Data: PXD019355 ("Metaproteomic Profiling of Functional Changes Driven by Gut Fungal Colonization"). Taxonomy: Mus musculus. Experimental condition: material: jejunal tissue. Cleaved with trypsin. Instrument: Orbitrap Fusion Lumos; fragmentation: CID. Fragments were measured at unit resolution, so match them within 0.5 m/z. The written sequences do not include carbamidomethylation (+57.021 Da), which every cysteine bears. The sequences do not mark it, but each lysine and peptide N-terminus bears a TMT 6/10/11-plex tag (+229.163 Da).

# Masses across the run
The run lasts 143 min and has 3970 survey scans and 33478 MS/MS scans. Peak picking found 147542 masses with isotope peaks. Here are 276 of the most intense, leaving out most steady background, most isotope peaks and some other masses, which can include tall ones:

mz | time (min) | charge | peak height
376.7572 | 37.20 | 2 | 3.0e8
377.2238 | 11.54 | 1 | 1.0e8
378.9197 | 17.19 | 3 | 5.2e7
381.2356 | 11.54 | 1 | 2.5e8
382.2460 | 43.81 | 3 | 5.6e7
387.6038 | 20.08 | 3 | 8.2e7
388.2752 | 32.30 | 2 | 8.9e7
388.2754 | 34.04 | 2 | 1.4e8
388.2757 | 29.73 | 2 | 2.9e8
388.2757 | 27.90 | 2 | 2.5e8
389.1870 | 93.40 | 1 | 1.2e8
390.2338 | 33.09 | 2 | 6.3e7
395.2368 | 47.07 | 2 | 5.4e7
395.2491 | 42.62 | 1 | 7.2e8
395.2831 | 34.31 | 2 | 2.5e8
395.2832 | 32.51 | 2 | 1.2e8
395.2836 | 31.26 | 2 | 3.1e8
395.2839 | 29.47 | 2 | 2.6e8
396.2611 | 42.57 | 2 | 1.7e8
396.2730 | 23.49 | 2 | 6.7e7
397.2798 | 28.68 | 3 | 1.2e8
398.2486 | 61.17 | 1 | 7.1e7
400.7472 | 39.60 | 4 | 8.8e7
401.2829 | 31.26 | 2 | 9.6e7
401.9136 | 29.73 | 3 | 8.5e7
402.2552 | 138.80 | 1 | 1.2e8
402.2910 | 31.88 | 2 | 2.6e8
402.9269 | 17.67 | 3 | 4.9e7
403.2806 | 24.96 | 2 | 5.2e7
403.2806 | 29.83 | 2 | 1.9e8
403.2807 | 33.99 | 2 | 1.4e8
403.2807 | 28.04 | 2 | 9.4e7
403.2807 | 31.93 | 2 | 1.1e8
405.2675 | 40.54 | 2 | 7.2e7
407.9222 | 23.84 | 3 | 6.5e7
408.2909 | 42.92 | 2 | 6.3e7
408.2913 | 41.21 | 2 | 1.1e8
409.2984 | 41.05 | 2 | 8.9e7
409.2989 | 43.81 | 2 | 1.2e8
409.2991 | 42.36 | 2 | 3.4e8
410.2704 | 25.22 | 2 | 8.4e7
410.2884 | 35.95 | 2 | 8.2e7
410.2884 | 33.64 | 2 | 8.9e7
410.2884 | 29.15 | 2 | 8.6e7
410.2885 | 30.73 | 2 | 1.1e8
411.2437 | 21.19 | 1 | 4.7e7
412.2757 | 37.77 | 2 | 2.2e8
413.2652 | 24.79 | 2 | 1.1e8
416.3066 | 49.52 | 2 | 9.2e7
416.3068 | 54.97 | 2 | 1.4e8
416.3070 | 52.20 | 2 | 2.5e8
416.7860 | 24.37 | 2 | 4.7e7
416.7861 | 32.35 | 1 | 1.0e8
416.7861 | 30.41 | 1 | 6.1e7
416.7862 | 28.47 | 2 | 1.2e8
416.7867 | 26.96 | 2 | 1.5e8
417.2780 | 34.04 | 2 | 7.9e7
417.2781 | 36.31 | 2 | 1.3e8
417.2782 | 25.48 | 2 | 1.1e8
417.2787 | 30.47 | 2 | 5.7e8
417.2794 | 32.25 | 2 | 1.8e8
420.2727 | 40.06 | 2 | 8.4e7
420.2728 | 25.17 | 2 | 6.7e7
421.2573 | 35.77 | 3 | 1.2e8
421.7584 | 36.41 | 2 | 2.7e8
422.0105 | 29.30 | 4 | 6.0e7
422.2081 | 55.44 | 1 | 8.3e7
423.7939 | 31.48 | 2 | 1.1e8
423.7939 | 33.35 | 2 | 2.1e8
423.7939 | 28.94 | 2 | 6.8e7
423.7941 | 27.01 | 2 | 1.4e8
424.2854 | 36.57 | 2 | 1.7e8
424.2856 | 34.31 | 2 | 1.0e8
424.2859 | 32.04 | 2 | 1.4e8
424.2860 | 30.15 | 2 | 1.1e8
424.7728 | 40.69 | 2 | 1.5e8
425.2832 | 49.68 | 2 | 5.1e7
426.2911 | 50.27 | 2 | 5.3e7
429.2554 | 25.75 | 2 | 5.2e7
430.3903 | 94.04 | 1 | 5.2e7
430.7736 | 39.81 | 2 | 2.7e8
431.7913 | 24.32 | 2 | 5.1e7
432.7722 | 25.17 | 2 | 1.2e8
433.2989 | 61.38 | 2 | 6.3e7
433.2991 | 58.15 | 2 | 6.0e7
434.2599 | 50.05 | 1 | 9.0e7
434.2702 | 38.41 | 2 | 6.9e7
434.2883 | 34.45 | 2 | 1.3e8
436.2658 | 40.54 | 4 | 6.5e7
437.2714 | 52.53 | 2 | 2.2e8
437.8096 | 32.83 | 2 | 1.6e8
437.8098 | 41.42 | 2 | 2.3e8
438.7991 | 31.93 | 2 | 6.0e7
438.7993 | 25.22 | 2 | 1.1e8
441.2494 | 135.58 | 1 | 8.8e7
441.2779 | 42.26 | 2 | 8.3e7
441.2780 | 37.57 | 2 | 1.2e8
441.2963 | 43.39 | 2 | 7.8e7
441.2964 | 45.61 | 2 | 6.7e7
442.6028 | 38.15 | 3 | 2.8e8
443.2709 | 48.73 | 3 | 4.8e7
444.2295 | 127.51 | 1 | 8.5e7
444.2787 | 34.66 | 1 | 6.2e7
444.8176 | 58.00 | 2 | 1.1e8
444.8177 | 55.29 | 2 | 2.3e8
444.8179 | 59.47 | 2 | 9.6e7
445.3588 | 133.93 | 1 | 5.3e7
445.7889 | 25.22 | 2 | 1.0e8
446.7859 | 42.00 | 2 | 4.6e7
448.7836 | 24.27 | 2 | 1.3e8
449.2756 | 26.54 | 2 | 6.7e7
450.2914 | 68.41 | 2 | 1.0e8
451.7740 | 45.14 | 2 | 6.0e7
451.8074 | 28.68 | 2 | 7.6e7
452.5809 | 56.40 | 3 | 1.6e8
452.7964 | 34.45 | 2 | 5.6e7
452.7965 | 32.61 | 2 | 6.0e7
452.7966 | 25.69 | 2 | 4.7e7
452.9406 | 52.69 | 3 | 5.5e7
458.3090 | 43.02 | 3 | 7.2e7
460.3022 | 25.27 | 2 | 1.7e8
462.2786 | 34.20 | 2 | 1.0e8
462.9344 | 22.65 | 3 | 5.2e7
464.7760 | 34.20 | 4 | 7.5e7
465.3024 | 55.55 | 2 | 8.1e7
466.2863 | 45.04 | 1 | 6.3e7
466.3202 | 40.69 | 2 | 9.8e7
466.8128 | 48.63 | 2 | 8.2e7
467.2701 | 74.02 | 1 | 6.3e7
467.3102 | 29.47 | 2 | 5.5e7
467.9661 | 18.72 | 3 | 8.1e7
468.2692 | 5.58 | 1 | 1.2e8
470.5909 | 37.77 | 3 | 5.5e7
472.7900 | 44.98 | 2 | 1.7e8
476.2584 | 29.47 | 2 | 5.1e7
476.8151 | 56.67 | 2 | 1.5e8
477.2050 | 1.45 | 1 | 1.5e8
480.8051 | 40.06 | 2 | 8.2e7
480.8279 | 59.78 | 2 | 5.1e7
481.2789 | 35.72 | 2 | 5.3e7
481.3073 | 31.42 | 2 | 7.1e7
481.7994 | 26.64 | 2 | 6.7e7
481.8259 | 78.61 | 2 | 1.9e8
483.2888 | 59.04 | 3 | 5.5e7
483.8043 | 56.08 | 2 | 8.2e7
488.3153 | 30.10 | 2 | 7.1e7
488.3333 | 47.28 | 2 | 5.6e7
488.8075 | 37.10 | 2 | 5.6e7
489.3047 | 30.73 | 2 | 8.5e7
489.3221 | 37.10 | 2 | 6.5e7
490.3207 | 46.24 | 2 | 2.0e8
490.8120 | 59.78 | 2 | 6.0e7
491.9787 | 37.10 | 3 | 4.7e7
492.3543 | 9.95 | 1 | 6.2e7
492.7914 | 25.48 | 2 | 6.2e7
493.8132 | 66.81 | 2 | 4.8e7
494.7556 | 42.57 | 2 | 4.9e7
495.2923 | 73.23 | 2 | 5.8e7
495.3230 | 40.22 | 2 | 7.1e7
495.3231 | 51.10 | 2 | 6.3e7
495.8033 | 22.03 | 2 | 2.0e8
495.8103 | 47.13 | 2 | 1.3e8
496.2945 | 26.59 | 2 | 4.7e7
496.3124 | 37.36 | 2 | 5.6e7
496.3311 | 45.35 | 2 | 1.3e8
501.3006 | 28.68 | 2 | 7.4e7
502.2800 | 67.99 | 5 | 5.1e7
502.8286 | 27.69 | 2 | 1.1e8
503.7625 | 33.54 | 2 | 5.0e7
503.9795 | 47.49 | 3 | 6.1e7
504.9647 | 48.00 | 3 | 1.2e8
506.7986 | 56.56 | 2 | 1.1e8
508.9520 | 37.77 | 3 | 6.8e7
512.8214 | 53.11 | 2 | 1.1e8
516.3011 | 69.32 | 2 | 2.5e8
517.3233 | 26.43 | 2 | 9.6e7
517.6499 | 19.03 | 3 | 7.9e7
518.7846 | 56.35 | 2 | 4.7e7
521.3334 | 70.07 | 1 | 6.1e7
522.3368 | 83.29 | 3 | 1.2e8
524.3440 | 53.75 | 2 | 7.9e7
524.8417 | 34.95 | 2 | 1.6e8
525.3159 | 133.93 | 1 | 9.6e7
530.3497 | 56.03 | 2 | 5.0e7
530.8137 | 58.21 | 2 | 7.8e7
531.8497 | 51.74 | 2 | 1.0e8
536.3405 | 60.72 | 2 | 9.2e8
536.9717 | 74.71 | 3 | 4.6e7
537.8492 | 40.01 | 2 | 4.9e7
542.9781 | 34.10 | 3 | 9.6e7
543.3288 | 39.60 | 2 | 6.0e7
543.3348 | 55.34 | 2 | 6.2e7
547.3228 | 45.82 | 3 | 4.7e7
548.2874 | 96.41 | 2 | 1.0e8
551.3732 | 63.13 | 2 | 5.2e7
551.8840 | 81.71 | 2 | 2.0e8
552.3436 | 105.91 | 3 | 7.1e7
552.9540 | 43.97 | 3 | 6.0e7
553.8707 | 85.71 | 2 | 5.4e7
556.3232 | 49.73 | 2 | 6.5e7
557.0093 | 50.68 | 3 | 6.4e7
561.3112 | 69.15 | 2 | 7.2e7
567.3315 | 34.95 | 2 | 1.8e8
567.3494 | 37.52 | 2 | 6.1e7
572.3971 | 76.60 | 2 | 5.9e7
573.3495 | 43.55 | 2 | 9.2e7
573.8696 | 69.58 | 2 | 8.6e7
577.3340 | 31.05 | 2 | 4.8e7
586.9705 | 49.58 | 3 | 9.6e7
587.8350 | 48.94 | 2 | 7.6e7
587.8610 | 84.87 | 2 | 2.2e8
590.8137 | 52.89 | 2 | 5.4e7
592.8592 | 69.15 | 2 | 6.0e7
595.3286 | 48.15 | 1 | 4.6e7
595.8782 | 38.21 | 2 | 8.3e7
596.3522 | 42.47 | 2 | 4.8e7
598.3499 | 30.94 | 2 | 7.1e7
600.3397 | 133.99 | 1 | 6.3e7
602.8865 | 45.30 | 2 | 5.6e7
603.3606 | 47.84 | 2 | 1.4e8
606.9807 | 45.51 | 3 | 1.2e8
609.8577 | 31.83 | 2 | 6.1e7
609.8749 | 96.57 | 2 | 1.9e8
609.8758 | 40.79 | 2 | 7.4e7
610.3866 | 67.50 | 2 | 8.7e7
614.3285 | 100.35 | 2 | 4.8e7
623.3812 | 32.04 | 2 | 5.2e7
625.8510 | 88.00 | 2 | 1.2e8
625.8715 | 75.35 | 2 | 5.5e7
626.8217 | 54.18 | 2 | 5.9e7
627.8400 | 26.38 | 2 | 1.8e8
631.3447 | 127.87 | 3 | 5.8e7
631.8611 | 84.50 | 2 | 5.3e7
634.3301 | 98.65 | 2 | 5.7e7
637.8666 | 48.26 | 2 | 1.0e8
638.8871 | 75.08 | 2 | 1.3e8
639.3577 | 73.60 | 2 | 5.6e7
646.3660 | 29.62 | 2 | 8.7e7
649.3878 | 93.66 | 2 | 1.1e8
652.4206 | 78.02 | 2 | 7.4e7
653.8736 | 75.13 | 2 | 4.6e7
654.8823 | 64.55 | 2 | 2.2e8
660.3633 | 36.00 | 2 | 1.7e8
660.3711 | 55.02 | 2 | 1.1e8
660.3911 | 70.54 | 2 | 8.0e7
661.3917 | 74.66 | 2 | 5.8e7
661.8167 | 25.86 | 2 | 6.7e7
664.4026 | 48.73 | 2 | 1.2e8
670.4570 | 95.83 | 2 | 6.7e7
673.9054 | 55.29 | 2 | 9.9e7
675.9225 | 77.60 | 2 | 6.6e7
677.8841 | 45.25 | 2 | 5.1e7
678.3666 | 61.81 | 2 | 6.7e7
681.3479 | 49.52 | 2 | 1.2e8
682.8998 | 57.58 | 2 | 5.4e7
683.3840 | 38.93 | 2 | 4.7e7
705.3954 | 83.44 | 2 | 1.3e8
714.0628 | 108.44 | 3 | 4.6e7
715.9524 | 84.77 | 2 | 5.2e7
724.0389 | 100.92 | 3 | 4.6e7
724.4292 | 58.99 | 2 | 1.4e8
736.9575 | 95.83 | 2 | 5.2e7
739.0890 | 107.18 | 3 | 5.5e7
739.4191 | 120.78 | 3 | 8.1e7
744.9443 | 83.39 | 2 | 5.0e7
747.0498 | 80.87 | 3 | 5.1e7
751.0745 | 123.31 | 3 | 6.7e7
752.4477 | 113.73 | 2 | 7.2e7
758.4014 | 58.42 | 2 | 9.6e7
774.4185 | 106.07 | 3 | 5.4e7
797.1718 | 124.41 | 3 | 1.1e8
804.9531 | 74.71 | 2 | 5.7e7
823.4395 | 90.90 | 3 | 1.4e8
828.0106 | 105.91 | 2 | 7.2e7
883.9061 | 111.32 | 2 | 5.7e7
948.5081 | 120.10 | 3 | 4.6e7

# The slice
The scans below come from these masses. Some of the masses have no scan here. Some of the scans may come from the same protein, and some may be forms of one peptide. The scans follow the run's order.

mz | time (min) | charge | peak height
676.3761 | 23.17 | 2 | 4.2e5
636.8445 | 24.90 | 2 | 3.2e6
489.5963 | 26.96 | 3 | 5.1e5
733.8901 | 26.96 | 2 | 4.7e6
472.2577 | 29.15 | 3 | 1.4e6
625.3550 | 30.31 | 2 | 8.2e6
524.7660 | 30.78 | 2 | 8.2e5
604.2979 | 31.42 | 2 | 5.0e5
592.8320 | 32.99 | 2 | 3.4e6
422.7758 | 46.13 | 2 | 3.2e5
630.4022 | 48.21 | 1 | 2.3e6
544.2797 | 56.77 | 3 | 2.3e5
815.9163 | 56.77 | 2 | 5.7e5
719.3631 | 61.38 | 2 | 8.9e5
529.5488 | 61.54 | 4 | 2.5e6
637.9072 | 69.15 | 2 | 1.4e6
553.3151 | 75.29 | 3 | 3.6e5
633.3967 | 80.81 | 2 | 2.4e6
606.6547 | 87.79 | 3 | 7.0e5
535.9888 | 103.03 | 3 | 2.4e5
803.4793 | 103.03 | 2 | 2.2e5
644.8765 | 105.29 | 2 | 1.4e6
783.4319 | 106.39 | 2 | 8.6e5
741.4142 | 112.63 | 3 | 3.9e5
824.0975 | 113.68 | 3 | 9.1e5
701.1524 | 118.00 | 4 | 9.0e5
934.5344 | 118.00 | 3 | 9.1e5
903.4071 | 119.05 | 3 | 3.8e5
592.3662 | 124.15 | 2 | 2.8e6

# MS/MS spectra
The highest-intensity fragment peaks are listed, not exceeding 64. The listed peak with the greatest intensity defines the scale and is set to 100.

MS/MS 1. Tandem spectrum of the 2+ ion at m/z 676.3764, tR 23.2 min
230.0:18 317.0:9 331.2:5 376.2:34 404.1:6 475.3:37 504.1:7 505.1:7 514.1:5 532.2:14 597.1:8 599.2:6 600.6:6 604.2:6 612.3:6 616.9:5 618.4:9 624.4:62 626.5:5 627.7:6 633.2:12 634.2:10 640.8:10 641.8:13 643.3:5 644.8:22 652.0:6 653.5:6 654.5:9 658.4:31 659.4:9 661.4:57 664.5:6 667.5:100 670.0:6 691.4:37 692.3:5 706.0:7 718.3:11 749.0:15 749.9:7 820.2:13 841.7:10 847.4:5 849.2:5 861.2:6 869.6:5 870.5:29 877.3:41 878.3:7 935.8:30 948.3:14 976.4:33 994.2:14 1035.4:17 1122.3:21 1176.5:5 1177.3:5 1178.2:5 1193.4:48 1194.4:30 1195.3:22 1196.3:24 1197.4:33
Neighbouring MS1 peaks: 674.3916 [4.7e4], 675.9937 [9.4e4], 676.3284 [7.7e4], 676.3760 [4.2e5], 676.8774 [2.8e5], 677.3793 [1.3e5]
Call: SSQESEVK
Probability: 0.99
Fragment matches: {"317.0": "b1", "376.2": "y1 or a2", "404.1": "b2", "475.3": "y2", "504.1": "a3", "514.1": "b3-H2O", "532.2": "b3", "604.2": "y3", "633.2": "a4", "643.3": "b4-H2O", "661.4": "b4", "667.5": "p-H2O 2+", "691.4": "y4", "692.3": "y4 13C", "820.2": "y5", "877.3": "b6", "878.3": "b6 13C", "948.3": "y6", "976.4": "b7", "1035.4": "y7"}

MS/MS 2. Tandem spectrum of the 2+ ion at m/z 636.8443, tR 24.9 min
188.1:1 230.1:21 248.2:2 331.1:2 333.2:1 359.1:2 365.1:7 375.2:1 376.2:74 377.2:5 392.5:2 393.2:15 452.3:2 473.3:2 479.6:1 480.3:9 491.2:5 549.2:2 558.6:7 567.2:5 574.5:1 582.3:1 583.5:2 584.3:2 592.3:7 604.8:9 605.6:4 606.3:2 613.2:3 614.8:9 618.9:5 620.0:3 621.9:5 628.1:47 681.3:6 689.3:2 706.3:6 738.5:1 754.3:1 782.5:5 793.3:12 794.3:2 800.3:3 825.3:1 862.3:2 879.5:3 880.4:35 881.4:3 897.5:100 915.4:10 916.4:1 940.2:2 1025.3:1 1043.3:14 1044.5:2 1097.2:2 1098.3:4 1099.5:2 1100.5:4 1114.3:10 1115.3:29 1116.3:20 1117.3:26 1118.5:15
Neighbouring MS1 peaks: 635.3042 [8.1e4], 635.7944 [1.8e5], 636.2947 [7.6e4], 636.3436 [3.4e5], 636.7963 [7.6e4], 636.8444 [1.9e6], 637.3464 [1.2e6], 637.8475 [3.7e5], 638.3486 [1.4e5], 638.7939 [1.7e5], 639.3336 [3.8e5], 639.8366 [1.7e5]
Call: YSSNTDK
Probability: 0.99
Fragment matches: {"365.1": "a1", "376.2": "y1", "377.2": "y1 13C", "393.2": "b1", "452.3": "a2", "480.3": "b2", "491.2": "y2", "567.2": "b3", "592.3": "y3", "628.1": "p-H2O 2+", "681.3": "b4", "706.3": "y4", "782.5": "b5", "793.3": "y5", "794.3": "y5 13C", "862.3": "y6-H2O", "879.5": "b6-H2O", "880.4": "y6", "881.4": "y6 13C", "897.5": "b6"}

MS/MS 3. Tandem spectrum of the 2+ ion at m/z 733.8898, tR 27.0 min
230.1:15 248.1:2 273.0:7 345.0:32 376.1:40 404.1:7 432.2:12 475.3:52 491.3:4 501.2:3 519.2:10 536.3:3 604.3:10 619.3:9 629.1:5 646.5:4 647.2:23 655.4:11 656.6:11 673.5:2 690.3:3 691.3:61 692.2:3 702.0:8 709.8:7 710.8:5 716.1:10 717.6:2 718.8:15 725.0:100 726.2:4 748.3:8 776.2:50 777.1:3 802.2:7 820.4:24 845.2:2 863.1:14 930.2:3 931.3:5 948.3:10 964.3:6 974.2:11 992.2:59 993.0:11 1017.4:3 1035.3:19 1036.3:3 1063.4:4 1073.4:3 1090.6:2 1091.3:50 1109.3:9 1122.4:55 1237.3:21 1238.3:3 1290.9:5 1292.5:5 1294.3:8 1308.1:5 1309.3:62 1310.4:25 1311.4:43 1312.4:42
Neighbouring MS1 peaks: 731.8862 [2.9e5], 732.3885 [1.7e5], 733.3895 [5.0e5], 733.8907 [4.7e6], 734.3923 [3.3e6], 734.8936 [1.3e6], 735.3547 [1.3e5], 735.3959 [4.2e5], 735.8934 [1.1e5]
Against scan 1, the neutral mass is about 115.03 Da heavier. Recurring here: scan 1's y2, y3, y4, y5, y6 and y7. Moved by the same mass: that scan's b1 to 432.2 (b2 here), b2 to 519.2 (b3 here), b3 to 647.2 (b4 here), b4 to 776.2 (b5 here), b6 to 992.2 (b7 here).
Call: DSSQESEVK
Probability: 0.99
Fragment matches: {"345.0": "b1", "376.1": "y1", "404.1": "a2", "432.2": "b2", "475.3": "y2", "491.3": "a3", "501.2": "b3-H2O", "519.2": "b3", "604.3": "y3", "619.3": "a4", "629.1": "b4-H2O", "647.2": "b4", "691.3": "y4", "692.2": "y4 13C", "725.0": "p-H2O 2+", "748.3": "a5", "776.2": "b5", "777.1": "b5 13C", "802.2": "y5-H2O", "820.4": "y5", "845.2": "b6-H2O", "863.1": "b6", "930.2": "y6-H2O", "931.3": "y6-NH3", "948.3": "y6", "964.3": "a7", "974.2": "b7-H2O", "992.2": "b7", "1017.4": "y7-H2O", "1035.3": "y7", "1036.3": "y7 13C", "1063.4": "a8", "1073.4": "b8-H2O", "1091.3": "b8", "1122.4": "y8"}

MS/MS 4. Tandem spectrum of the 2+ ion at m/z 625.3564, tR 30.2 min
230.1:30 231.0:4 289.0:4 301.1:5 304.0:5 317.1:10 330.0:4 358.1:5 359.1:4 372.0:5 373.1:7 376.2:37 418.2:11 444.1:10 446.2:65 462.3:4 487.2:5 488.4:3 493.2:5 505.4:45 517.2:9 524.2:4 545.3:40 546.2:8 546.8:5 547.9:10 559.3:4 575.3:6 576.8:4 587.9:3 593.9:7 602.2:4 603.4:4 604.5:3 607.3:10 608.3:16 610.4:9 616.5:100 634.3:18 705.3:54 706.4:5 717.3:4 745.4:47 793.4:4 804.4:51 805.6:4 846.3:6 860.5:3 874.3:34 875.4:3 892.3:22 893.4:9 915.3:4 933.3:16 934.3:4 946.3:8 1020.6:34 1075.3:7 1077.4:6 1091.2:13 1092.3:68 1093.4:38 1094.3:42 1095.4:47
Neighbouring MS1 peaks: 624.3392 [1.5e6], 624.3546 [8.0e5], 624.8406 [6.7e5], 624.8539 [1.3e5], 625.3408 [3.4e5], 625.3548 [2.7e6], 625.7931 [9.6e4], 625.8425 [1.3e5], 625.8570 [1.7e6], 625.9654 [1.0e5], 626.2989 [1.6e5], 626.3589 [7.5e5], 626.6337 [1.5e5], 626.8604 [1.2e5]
Call: SEVAEEK
Probability: 0.99
Fragment matches: {"289.0": "a1", "317.1": "b1", "376.2": "y1", "418.2": "a2", "446.2": "b2", "487.2": "y2-H2O", "505.4": "y2", "517.2": "a3", "545.3": "b3", "546.2": "b3 13C", "616.5": "p-H2O 2+", "634.3": "y3", "705.3": "y4", "706.4": "y4 13C", "717.3": "a5", "745.4": "b5", "804.4": "y5", "874.3": "b6", "875.4": "b6 13C", "915.3": "y6-H2O", "933.3": "y6", "934.3": "y6 13C"}

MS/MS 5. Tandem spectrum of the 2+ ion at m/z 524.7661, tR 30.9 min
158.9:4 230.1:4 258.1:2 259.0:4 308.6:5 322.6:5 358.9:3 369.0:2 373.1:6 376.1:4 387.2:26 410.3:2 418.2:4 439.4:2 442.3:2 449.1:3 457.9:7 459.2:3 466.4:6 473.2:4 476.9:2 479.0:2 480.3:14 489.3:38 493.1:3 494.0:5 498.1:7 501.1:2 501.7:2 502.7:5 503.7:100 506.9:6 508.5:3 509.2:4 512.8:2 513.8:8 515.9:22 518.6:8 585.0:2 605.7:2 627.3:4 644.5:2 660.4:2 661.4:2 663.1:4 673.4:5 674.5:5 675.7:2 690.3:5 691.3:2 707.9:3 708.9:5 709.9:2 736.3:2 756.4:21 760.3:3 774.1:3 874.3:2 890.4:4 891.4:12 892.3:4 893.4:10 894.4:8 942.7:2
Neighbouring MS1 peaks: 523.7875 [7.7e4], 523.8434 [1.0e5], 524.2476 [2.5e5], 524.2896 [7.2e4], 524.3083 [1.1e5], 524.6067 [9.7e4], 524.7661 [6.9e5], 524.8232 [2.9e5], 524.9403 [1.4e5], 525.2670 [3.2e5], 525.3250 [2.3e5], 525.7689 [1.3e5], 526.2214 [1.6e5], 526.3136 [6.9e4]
Call: no reliable match

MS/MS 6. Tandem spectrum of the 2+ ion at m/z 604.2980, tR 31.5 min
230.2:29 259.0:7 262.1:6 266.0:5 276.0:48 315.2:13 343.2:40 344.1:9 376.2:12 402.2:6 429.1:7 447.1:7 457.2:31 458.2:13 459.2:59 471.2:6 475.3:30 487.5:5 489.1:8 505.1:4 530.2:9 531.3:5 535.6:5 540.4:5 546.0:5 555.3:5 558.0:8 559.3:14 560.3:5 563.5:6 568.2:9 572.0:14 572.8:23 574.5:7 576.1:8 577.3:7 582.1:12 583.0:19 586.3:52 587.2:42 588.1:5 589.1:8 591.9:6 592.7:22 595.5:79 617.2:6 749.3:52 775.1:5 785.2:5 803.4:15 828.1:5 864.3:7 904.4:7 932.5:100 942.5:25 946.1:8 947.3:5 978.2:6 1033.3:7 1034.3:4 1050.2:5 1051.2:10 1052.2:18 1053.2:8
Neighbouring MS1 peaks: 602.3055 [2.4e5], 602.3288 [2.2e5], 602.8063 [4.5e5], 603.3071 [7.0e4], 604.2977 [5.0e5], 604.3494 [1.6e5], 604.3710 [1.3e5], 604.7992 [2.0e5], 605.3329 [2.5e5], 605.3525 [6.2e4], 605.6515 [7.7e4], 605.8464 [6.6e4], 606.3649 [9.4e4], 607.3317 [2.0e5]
Call: NDASWETR
Probability: 0.99
Fragment matches: {"276.0": "y2", "459.2": "b2", "530.2": "b3", "595.5": "p-H2O 2+", "617.2": "b4", "749.3": "y6", "803.4": "b5", "864.3": "y7", "904.4": "a6", "932.5": "b6"}

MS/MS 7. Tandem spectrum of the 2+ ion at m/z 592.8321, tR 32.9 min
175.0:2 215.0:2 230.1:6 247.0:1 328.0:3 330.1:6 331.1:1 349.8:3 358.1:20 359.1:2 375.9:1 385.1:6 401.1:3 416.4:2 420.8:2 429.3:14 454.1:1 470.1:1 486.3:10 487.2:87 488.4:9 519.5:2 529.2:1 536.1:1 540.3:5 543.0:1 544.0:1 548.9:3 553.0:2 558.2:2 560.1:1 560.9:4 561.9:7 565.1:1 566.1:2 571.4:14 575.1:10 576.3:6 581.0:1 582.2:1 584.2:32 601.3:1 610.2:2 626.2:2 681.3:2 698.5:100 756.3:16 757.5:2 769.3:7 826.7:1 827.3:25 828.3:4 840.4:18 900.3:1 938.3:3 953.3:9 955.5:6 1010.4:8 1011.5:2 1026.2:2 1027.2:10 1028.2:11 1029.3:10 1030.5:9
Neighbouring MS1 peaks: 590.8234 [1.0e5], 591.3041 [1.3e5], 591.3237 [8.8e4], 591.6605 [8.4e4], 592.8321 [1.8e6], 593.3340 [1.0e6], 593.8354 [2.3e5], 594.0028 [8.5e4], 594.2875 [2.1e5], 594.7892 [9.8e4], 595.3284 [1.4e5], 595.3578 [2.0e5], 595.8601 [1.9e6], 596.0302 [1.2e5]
Call: QAGPDAALGR
Probability: 0.99
Fragment matches: {"328.0": "y3-NH3", "330.1": "a1", "358.1": "b1", "359.1": "b1 13C", "401.1": "a2", "416.4": "y4", "429.3": "b2", "486.3": "b3", "487.2": "y5", "488.4": "y5 13C", "584.2": "p-H2O 2+", "698.5": "b5", "756.3": "y8", "757.5": "y8 13C", "769.3": "b6", "827.3": "y9", "828.3": "y9 13C", "840.4": "b7", "953.3": "b8", "1010.4": "b9", "1011.5": "b9 13C"}

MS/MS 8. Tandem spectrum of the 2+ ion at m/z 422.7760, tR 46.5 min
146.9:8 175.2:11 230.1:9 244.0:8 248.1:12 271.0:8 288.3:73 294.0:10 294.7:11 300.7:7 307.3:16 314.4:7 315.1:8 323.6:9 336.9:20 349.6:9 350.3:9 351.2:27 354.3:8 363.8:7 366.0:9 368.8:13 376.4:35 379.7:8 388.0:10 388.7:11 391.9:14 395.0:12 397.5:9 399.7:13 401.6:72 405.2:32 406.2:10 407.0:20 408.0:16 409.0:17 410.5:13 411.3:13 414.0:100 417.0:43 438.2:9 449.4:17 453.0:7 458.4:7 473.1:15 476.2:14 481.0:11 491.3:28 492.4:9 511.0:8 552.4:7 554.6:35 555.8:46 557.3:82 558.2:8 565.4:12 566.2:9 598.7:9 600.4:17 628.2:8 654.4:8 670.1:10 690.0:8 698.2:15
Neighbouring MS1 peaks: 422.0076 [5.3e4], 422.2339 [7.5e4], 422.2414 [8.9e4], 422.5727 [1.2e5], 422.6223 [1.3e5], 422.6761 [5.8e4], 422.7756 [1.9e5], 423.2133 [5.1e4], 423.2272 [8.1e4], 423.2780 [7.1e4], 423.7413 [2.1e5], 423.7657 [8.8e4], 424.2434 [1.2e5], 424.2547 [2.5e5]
Call: none found

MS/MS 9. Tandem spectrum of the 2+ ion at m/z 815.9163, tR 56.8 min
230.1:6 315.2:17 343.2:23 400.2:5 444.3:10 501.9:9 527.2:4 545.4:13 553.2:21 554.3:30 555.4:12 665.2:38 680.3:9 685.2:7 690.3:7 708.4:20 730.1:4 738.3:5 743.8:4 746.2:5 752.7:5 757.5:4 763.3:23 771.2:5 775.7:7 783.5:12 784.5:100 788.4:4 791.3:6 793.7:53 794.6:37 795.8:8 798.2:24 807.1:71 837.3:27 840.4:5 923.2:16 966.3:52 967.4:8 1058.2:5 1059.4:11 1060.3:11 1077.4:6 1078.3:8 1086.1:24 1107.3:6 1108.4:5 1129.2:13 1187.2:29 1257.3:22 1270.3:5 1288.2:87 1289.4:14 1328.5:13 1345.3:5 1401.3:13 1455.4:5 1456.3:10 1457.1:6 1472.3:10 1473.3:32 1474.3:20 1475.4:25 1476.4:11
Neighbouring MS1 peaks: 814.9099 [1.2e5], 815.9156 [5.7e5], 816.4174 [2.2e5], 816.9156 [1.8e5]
Call: ITTYEEYQAQR
Probability: 0.99
Fragment matches: {"315.2": "a1", "343.2": "b1", "444.3": "b2", "501.9": "y4", "527.2": "b3-H2O", "545.4": "b3", "665.2": "y5", "680.3": "a4", "690.3": "b4-H2O", "708.4": "b4", "807.1": "p-H2O 2+", "837.3": "b5", "923.2": "y7", "966.3": "b6", "967.4": "b6 13C", "1086.1": "y8", "1129.2": "b7", "1187.2": "y9", "1257.3": "b8", "1270.3": "y10-H2O", "1288.2": "y10", "1289.4": "y10 13C", "1328.5": "b9", "1456.3": "b10", "1457.1": "b10 13C"}

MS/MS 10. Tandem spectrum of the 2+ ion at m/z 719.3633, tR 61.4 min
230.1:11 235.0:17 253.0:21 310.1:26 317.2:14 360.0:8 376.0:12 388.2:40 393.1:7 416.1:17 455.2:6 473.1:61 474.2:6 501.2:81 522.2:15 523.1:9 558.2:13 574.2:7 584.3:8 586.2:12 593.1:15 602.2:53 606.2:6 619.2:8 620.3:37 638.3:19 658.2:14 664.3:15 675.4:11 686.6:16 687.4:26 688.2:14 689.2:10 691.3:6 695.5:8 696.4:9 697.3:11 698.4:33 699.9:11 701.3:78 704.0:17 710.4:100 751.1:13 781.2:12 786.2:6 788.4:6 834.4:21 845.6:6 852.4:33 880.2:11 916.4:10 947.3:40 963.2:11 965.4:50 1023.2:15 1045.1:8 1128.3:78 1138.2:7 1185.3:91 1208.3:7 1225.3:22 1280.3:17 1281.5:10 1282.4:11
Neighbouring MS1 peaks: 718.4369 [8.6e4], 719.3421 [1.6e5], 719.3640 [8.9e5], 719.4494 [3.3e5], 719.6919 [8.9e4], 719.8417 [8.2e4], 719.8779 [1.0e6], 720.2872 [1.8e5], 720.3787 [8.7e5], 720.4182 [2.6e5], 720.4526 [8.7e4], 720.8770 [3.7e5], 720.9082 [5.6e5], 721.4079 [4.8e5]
Call: YEAASTIYGPH
Probability: 0.99
Fragment matches: {"235.0": "y2-H2O", "253.0": "y2", "310.1": "y3", "393.1": "b1", "455.2": "y4-H2O", "473.1": "y4", "474.2": "y4 13C", "522.2": "b2", "586.2": "y5", "593.1": "b3", "664.3": "b4", "687.4": "y6", "688.2": "y6 13C", "710.4": "p-H2O 2+", "834.4": "b6-H2O", "852.4": "b6", "916.4": "y9", "947.3": "b7-H2O", "965.4": "b7"}

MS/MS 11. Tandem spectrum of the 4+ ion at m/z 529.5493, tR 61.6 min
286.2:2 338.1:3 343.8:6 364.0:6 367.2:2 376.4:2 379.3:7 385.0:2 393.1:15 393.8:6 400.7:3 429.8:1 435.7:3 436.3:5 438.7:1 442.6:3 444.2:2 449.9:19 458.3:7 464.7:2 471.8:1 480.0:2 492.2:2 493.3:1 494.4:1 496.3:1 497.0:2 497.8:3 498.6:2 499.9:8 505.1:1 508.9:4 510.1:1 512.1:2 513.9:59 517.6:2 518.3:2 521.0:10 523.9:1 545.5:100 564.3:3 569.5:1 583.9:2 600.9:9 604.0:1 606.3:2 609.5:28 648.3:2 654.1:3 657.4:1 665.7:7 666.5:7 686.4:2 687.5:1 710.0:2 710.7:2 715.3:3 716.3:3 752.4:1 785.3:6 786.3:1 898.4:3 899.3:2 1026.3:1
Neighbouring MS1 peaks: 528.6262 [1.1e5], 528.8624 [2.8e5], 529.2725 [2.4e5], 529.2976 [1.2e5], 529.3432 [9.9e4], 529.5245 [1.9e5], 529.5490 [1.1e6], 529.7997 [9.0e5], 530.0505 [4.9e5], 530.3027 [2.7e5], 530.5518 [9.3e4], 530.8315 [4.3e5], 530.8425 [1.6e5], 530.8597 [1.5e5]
Call: HFGDVLQPAKPEYR
Probability: 0.99
Fragment matches: {"338.1": "y2", "343.8": "b4 2+", "393.1": "b5 2+", "449.9": "b6 2+", "513.9": "b7 2+", "545.5": "y7 2+", "564.3": "y4", "609.5": "y8 2+", "665.7": "y9 2+", "686.4": "b4", "715.3": "y10 2+", "785.3": "b5", "786.3": "b5 13C", "898.4": "b6", "899.3": "b6 13C"}

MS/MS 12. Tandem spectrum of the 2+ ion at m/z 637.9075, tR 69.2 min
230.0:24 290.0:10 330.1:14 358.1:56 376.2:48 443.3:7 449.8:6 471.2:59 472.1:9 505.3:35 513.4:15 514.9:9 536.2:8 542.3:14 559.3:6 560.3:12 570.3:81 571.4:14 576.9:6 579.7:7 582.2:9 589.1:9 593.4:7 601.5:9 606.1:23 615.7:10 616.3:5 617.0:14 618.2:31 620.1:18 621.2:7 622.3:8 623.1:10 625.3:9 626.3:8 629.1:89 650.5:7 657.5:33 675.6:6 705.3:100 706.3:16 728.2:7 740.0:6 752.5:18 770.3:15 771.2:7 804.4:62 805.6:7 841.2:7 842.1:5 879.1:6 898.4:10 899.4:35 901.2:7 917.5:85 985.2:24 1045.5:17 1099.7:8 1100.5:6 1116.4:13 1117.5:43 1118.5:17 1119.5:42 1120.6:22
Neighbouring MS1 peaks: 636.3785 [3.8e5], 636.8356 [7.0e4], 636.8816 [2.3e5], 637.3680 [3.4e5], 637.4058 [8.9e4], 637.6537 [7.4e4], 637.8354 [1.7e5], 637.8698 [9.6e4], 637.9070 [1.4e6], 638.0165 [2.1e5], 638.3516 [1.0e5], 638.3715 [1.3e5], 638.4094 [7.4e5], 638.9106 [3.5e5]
Call: QLVSIEK
Probability: 0.99
Fragment matches: {"330.1": "a1", "358.1": "b1", "376.2": "y1", "443.3": "a2", "471.2": "b2", "472.1": "b2 13C", "505.3": "y2", "542.3": "a3", "570.3": "b3", "571.4": "b3 13C", "618.2": "y3", "629.1": "p-H2O 2+", "705.3": "y4", "706.3": "y4 13C", "770.3": "b5", "771.2": "b5 13C", "804.4": "y5", "805.6": "y5 13C", "899.4": "b6", "917.5": "y6"}

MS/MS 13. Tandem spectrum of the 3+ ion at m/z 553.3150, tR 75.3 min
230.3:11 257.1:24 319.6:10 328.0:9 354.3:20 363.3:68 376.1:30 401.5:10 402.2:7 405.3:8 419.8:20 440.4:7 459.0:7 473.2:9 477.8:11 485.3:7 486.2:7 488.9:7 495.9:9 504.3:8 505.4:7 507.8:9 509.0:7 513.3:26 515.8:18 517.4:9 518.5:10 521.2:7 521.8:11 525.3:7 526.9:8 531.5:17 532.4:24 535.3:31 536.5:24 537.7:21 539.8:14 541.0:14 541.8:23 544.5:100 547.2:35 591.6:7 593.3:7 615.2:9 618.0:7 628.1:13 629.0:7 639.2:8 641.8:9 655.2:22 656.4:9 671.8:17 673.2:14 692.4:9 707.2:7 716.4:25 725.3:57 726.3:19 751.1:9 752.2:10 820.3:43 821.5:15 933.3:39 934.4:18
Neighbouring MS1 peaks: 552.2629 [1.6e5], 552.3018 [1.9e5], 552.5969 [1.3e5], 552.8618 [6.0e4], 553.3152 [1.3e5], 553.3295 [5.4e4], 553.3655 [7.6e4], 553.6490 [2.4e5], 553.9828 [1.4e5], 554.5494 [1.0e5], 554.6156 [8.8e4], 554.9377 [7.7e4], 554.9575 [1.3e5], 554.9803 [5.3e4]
Call: DNLTFLPDHK
Probability: 0.99
Fragment matches: {"257.1": "y2 2+", "363.3": "y4 2+ or y7 3+", "376.1": "y1", "419.8": "y5 2+", "513.3": "y2", "515.8": "b7 2+", "547.2": "p-H2O 3+", "641.8": "b9 2+", "655.2": "b4-H2O", "656.4": "b4-H2O 13C", "673.2": "b4", "707.2": "y4-H2O", "725.3": "y4", "726.3": "y4 13C", "820.3": "b5", "821.5": "b5 13C", "933.3": "b6", "934.4": "b6 13C"}

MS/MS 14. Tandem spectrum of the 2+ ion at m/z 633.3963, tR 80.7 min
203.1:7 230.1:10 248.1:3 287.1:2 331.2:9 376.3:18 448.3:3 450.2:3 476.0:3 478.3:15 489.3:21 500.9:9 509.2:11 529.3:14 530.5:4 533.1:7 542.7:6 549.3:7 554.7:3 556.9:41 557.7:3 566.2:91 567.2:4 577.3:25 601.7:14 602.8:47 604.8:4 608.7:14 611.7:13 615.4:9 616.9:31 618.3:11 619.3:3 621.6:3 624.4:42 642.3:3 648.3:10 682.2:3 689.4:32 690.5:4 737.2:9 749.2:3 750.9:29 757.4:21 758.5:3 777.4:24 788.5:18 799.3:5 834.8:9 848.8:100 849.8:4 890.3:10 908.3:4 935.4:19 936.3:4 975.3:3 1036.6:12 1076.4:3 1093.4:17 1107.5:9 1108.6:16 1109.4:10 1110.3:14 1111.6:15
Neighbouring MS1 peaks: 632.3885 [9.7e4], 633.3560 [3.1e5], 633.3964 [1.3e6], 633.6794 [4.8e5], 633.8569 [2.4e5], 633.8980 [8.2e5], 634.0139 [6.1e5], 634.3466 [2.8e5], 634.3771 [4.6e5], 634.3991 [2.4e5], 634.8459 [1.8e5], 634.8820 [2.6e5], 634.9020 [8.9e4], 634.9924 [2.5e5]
Call: TFVAELK
Probability: 0.99
Fragment matches: {"331.2": "b1", "376.3": "y1", "450.2": "a2", "478.3": "b2", "489.3": "y2", "549.3": "a3", "577.3": "b3", "618.3": "y3", "619.3": "y3 13C", "624.4": "p-H2O 2+", "648.3": "b4", "689.4": "y4", "690.5": "y4 13C", "777.4": "b5", "788.5": "y5", "935.4": "y6", "936.3": "y6 13C"}

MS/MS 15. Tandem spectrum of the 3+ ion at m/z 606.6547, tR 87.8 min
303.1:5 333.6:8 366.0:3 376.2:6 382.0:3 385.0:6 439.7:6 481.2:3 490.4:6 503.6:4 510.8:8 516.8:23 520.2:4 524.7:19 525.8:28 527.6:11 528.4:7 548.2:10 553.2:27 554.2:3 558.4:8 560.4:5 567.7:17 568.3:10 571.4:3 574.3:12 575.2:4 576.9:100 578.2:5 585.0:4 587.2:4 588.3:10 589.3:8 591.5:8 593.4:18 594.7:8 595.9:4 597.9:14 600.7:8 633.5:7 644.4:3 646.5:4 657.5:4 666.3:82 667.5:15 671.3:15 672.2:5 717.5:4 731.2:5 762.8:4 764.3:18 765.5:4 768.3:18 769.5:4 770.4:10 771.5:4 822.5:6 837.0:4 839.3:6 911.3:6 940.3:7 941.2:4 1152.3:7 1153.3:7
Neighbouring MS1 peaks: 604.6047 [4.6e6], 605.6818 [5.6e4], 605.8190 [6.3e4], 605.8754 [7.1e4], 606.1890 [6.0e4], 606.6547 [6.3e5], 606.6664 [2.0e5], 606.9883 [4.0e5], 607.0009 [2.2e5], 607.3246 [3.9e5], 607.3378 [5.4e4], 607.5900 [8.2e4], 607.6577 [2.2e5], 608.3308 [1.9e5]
Call: WHIPDTAYPGIYR
Probability: 0.99
Fragment matches: {"516.8": "b7-H2O 2+", "525.8": "b7 2+", "528.4": "y9 2+", "553.2": "b2", "554.2": "b2 13C", "567.7": "y10-H2O 2+", "576.9": "y10 2+", "588.3": "y5-NH3", "600.7": "p-H2O 3+", "633.5": "y11 2+", "666.3": "b3", "667.5": "b3 13C", "768.3": "y6", "769.5": "y6 13C", "839.3": "y7"}

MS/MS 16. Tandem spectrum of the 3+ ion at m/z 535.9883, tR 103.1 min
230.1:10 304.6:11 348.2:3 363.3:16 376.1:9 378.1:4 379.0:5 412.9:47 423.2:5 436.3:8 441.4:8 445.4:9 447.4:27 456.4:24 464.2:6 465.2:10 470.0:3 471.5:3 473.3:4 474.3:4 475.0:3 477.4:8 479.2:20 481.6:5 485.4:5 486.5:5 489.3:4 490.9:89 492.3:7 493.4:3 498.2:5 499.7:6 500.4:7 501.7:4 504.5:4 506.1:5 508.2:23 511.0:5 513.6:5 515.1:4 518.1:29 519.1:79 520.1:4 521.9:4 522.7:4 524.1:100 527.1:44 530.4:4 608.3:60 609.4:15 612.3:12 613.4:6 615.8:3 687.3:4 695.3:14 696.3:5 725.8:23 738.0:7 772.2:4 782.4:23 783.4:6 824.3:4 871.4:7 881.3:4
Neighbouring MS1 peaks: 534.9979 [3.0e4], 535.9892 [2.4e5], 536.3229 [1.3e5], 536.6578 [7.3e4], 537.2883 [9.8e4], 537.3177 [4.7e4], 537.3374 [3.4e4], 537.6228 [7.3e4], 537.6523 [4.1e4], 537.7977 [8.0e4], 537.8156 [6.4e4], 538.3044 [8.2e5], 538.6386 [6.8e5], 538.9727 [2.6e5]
Call: GLIVIVSSPGGLQH
Probability: 0.99
Fragment matches: {"304.6": "y6 2+", "348.2": "y7 2+", "363.3": "b5 2+", "412.9": "b6 2+", "441.4": "y9 2+", "447.4": "b7-H2O 2+", "456.4": "b7 2+", "485.4": "a3", "490.9": "b8-H2O 2+", "608.3": "y6", "609.4": "y6 13C", "612.3": "b4", "613.4": "b4 13C", "695.3": "y7", "696.3": "y7 13C", "725.8": "b13 2+", "782.4": "y8", "783.4": "y8 13C", "881.3": "y9"}

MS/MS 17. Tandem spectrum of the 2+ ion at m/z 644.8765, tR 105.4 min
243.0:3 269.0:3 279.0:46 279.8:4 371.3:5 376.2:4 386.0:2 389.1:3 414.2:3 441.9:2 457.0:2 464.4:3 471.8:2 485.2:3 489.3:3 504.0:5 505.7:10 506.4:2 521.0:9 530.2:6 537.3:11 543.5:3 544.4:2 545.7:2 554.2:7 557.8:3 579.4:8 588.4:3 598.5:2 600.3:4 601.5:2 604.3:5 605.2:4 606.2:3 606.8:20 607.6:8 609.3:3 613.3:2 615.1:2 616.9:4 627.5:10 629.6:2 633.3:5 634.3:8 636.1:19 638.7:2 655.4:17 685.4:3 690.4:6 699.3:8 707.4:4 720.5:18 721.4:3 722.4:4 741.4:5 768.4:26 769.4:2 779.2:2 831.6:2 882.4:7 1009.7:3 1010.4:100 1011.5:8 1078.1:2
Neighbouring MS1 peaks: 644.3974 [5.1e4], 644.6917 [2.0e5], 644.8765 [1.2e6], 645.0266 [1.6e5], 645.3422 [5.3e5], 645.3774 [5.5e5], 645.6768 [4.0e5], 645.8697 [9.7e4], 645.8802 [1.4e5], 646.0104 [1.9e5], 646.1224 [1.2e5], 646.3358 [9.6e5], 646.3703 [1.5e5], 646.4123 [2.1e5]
Call: AIAGIINQPY
Probability: 0.99
Fragment matches: {"279.0": "y2", "386.0": "a2", "389.1": "y3-H2O", "414.2": "b2", "485.2": "b3", "504.0": "y4-NH3", "521.0": "y4", "634.3": "y5", "636.1": "p-H2O 2+", "655.4": "b5", "768.4": "b6", "769.4": "b6 13C", "882.4": "b7", "1010.4": "b8", "1011.5": "b8 13C"}

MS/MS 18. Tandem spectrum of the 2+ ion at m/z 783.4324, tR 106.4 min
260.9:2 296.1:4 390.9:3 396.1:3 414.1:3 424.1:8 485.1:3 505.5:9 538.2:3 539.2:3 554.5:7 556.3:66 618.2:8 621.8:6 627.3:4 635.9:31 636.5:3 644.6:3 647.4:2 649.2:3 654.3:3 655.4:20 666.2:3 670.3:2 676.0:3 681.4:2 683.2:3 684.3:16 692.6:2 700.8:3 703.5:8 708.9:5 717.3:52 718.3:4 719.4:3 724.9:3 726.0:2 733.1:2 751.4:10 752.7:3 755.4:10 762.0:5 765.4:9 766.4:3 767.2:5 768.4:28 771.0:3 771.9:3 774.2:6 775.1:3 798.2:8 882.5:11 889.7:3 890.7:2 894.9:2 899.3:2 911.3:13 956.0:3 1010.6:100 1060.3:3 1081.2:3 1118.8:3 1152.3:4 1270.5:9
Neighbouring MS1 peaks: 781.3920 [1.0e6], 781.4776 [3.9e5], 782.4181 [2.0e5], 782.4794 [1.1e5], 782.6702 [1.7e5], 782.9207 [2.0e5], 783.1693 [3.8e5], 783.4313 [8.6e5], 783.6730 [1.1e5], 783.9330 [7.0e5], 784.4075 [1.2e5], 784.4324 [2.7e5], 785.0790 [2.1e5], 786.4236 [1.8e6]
Compared with scan 17, this peptide measures about 277.11 Da heavier. Recurring here: that scan's b2, b3, b5, b6, b7 and b8. Moved by the same mass: scan 17's y2 to 556.3 (y4 here), y4 to 798.2 (y6 here), y5 to 911.3 (y7 here).
Call: AIAGIINQPYYN
Probability: 0.99
Fragment matches: {"296.1": "y2", "414.1": "b2", "485.1": "b3", "538.2": "y4-H2O", "556.3": "y4", "627.3": "a5", "655.4": "b5", "666.2": "y5-H2O", "684.3": "y5", "751.4": "b6-NH3", "768.4": "b6", "798.2": "y6", "882.5": "b7", "911.3": "y7", "1010.6": "b8", "1270.5": "b10"}

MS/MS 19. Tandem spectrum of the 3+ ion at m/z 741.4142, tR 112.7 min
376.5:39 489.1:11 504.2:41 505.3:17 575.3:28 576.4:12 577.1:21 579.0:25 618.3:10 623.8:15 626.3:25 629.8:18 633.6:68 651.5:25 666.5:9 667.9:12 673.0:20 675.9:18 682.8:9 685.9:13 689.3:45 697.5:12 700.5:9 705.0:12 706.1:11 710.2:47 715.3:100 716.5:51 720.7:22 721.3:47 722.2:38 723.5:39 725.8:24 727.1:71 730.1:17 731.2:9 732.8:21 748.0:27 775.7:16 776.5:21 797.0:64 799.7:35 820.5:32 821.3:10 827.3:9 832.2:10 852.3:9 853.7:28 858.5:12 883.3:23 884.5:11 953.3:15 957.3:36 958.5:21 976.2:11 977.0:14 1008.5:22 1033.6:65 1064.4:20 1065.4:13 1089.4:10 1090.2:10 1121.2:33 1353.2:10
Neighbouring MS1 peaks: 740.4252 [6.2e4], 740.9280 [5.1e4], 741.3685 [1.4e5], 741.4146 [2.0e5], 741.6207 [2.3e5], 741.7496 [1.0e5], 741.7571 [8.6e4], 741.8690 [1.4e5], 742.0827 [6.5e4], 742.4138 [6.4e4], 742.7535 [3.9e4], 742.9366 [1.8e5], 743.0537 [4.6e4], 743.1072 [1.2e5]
Call: FMEFVSVTVTHPELK
Probability: 0.80
Fragment matches: {"376.5": "y1", "489.1": "y2", "618.3": "y3", "685.9": "b10 2+", "715.3": "y4", "852.3": "y5", "858.5": "b13-H2O 2+ or y13 2+", "883.3": "b5", "884.5": "b5 13C", "953.3": "y6"}

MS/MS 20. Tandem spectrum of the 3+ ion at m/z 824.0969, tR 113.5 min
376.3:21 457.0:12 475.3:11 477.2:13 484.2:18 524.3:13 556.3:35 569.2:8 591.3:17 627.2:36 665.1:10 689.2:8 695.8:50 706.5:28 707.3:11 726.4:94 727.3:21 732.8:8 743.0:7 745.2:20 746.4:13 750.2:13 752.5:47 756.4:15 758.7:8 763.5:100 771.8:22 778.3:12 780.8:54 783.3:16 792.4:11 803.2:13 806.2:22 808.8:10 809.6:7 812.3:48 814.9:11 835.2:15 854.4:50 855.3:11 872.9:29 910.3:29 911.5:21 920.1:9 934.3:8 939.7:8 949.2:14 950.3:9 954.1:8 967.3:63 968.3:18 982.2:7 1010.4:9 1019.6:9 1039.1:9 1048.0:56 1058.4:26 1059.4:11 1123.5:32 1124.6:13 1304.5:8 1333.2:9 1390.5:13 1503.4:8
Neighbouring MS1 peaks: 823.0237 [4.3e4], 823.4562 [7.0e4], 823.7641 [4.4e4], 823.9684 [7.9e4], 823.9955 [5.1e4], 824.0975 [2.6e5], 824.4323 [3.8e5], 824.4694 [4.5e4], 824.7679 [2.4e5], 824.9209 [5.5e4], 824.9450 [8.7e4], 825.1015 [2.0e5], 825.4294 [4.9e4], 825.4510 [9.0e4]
Call: NIVAVGAGFCDGLGFGDNTK
Probability: 0.99
Fragment matches: {"376.3": "y1", "457.0": "b2", "477.2": "y2", "484.2": "y7 2+", "556.3": "b3", "569.2": "y9 2+", "591.3": "y3", "627.2": "b4 or y10 2+", "689.2": "y4-NH3", "695.8": "b12 2+", "706.5": "y4", "707.3": "y4 13C", "726.4": "b5", "727.3": "b5 13C", "745.2": "y5-H2O", "752.5": "b13 2+", "763.5": "y5", "780.8": "b14 2+ or y12 2+", "783.3": "b6", "808.8": "y13 2+", "854.4": "b7 or b15 2+", "872.9": "y15 2+", "910.3": "y6", "967.3": "y7", "968.3": "y7 13C", "1039.1": "b19-H2O 2+", "1048.0": "b19 2+", "1058.4": "b9", "1059.4": "b9 13C", "1390.5": "b12"}

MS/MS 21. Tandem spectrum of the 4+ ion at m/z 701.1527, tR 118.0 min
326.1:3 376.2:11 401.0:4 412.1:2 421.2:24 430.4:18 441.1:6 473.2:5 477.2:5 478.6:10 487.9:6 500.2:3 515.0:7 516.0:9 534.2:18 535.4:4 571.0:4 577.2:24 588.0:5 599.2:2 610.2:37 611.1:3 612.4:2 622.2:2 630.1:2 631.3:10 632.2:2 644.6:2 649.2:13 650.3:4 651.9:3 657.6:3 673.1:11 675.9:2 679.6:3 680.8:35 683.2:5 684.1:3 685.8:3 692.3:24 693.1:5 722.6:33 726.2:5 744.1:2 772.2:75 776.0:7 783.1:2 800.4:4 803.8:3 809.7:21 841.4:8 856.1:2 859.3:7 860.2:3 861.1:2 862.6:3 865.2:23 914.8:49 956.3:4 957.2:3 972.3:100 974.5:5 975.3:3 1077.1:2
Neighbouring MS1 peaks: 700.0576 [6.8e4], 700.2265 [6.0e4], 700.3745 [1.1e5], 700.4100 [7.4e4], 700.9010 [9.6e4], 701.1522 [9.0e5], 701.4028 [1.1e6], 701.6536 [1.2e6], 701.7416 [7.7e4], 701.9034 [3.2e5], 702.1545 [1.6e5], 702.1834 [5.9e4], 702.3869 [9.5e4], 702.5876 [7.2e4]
Call: SAIKEEDLVVWVDPLDGTK
Probability: 0.99
Fragment matches: {"376.2": "y1", "430.4": "y6 2+", "473.2": "a3", "477.2": "y2", "534.2": "y3", "631.3": "y4-H2O", "649.2": "y4", "650.3": "y4 13C", "673.1": "b8 2+", "722.6": "b9 2+", "772.2": "b10 2+", "841.4": "b4-NH3 or y6-H2O", "859.3": "y6", "860.2": "y6 13C", "865.2": "b11 2+", "914.8": "b12 2+", "972.3": "y15 2+ or b13 2+", "974.5": "y7", "975.3": "y7 13C", "1077.1": "b15 2+"}

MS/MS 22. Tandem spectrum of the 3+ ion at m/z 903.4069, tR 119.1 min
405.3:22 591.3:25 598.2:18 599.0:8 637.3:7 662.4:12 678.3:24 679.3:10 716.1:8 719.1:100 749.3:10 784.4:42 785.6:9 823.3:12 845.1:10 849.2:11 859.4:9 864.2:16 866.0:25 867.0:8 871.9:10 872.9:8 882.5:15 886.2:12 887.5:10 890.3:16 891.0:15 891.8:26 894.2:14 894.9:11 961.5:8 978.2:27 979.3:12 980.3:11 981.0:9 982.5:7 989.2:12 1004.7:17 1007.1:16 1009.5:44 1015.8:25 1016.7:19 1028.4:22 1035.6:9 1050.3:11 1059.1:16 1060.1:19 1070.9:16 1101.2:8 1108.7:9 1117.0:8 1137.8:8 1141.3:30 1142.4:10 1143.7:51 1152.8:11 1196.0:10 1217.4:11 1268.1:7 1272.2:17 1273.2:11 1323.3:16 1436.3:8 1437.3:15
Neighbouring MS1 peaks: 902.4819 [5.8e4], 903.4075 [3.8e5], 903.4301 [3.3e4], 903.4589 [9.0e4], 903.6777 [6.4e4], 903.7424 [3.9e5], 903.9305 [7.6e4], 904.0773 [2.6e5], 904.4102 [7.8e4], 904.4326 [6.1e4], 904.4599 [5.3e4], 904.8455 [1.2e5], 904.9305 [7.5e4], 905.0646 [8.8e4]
Call: YEDSVADWQIMYNDASWETR
Probability: 0.99
Fragment matches: {"405.3": "y3", "591.3": "y4", "637.3": "b3", "678.3": "y5", "679.3": "y5 13C", "719.1": "b10 2+", "749.3": "y6", "784.4": "b11 2+", "823.3": "b5", "864.2": "y7", "866.0": "b12 2+", "894.2": "b6", "978.2": "y8", "979.3": "y8 13C", "1009.5": "b7", "1015.8": "b15 2+", "1141.3": "y9", "1142.4": "y9 13C", "1143.7": "b17-H2O 2+", "1152.8": "b17 2+", "1217.4": "b18 2+", "1323.3": "b9"}

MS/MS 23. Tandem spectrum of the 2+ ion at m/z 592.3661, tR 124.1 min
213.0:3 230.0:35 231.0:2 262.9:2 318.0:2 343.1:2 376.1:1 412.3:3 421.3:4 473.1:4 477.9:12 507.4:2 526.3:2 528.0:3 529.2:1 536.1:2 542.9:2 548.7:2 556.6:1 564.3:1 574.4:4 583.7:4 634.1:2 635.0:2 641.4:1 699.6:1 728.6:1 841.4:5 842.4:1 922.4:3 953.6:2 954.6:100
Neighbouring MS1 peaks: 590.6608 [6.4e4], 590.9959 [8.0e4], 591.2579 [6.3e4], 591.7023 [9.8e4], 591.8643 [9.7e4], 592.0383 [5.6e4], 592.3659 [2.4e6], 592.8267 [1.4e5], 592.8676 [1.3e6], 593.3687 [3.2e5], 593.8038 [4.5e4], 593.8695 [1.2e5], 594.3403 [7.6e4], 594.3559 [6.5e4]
Call: NLIASLIPN
Probability: 0.98
Fragment matches: {"213.0": "y2-NH3", "230.0": "y2", "343.1": "y3", "477.9": "b7 2+", "526.3": "y5-NH3", "841.4": "b6", "842.4": "b6 13C", "954.6": "b7"}

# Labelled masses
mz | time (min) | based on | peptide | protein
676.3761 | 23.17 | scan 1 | SSQESEVK | Dhrs1
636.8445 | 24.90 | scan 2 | YSSNTDK | Asah2
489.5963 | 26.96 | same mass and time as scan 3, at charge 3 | DSSQESEVK | Dhrs1
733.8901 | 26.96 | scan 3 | DSSQESEVK | Dhrs1
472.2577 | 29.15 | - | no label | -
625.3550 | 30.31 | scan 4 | SEVAEEK | Gpd1
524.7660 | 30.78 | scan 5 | no label | -
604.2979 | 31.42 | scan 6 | NDASWETR | Asah2
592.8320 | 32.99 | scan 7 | QAGPDAALGR | Bpnt1
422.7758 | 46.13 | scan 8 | no label | -
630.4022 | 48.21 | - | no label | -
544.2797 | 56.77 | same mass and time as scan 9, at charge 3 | ITTYEEYQAQR | Asah2
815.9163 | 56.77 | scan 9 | ITTYEEYQAQR | Asah2
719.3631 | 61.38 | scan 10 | YEAASTIYGPH | Asah2
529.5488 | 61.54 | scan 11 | HFGDVLQPAKPEYR | Asah2
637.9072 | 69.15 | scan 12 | QLVSIEK | Erap1
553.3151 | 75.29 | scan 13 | DNLTFLPDHK | Cdhr5
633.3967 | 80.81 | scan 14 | TFVAELK | Mdh2
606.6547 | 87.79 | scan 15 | WHIPDTAYPGIYR | Asah2
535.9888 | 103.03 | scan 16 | GLIVIVSSPGGLQH | Dhrs1
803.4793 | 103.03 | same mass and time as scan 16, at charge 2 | GLIVIVSSPGGLQH | Dhrs1
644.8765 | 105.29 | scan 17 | AIAGIINQPY | Bpnt1
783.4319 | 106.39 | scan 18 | AIAGIINQPYYN | Bpnt1
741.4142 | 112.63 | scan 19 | FMEFVSVTVTHPELK (uncertain) | Erap1, if the peptide is right
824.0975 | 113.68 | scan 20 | NIVAVGAGFCDGLGFGDNTK | Gpd1
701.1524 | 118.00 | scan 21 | SAIKEEDLVVWVDPLDGTK | Bpnt1
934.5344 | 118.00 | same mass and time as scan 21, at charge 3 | SAIKEEDLVVWVDPLDGTK | Bpnt1
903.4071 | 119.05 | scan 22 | YEDSVADWQIMYNDASWETR | Asah2
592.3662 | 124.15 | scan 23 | NLIASLIPN | Asah2

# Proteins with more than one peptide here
- Scans 1, 3 and 16: 3 peptides of Dehydrogenase/reductase SDR family member 1 (Dhrs1, Q99L04). These scans cover residues 64-72 and 144-157 of its 313 residues.
- Scans 2, 6, 9, 10, 11, 15, 22 and 23: 8 peptides of Neutral ceramidase (Asah2, Q9JHE3). These scans cover residues 249-255, 556-577, 612-620, 630-643, 675-694 and 711-723 of its 756 residues.
- Scans 4 and 20: 2 peptides of Glycerol-3-phosphate dehydrogenase [NAD(+)], cytoplasmic (Gpd1, P13707). These scans cover residues 154-160 and 205-224 of its 349 residues.
- Scans 7, 17, 18 and 21: 4 peptides of 3'(2'),5'-bisphosphate nucleotidase 1 (Bpnt1, Q9Z0S1). These scans cover residues 105-123, 145-156 and 158-167 of its 308 residues.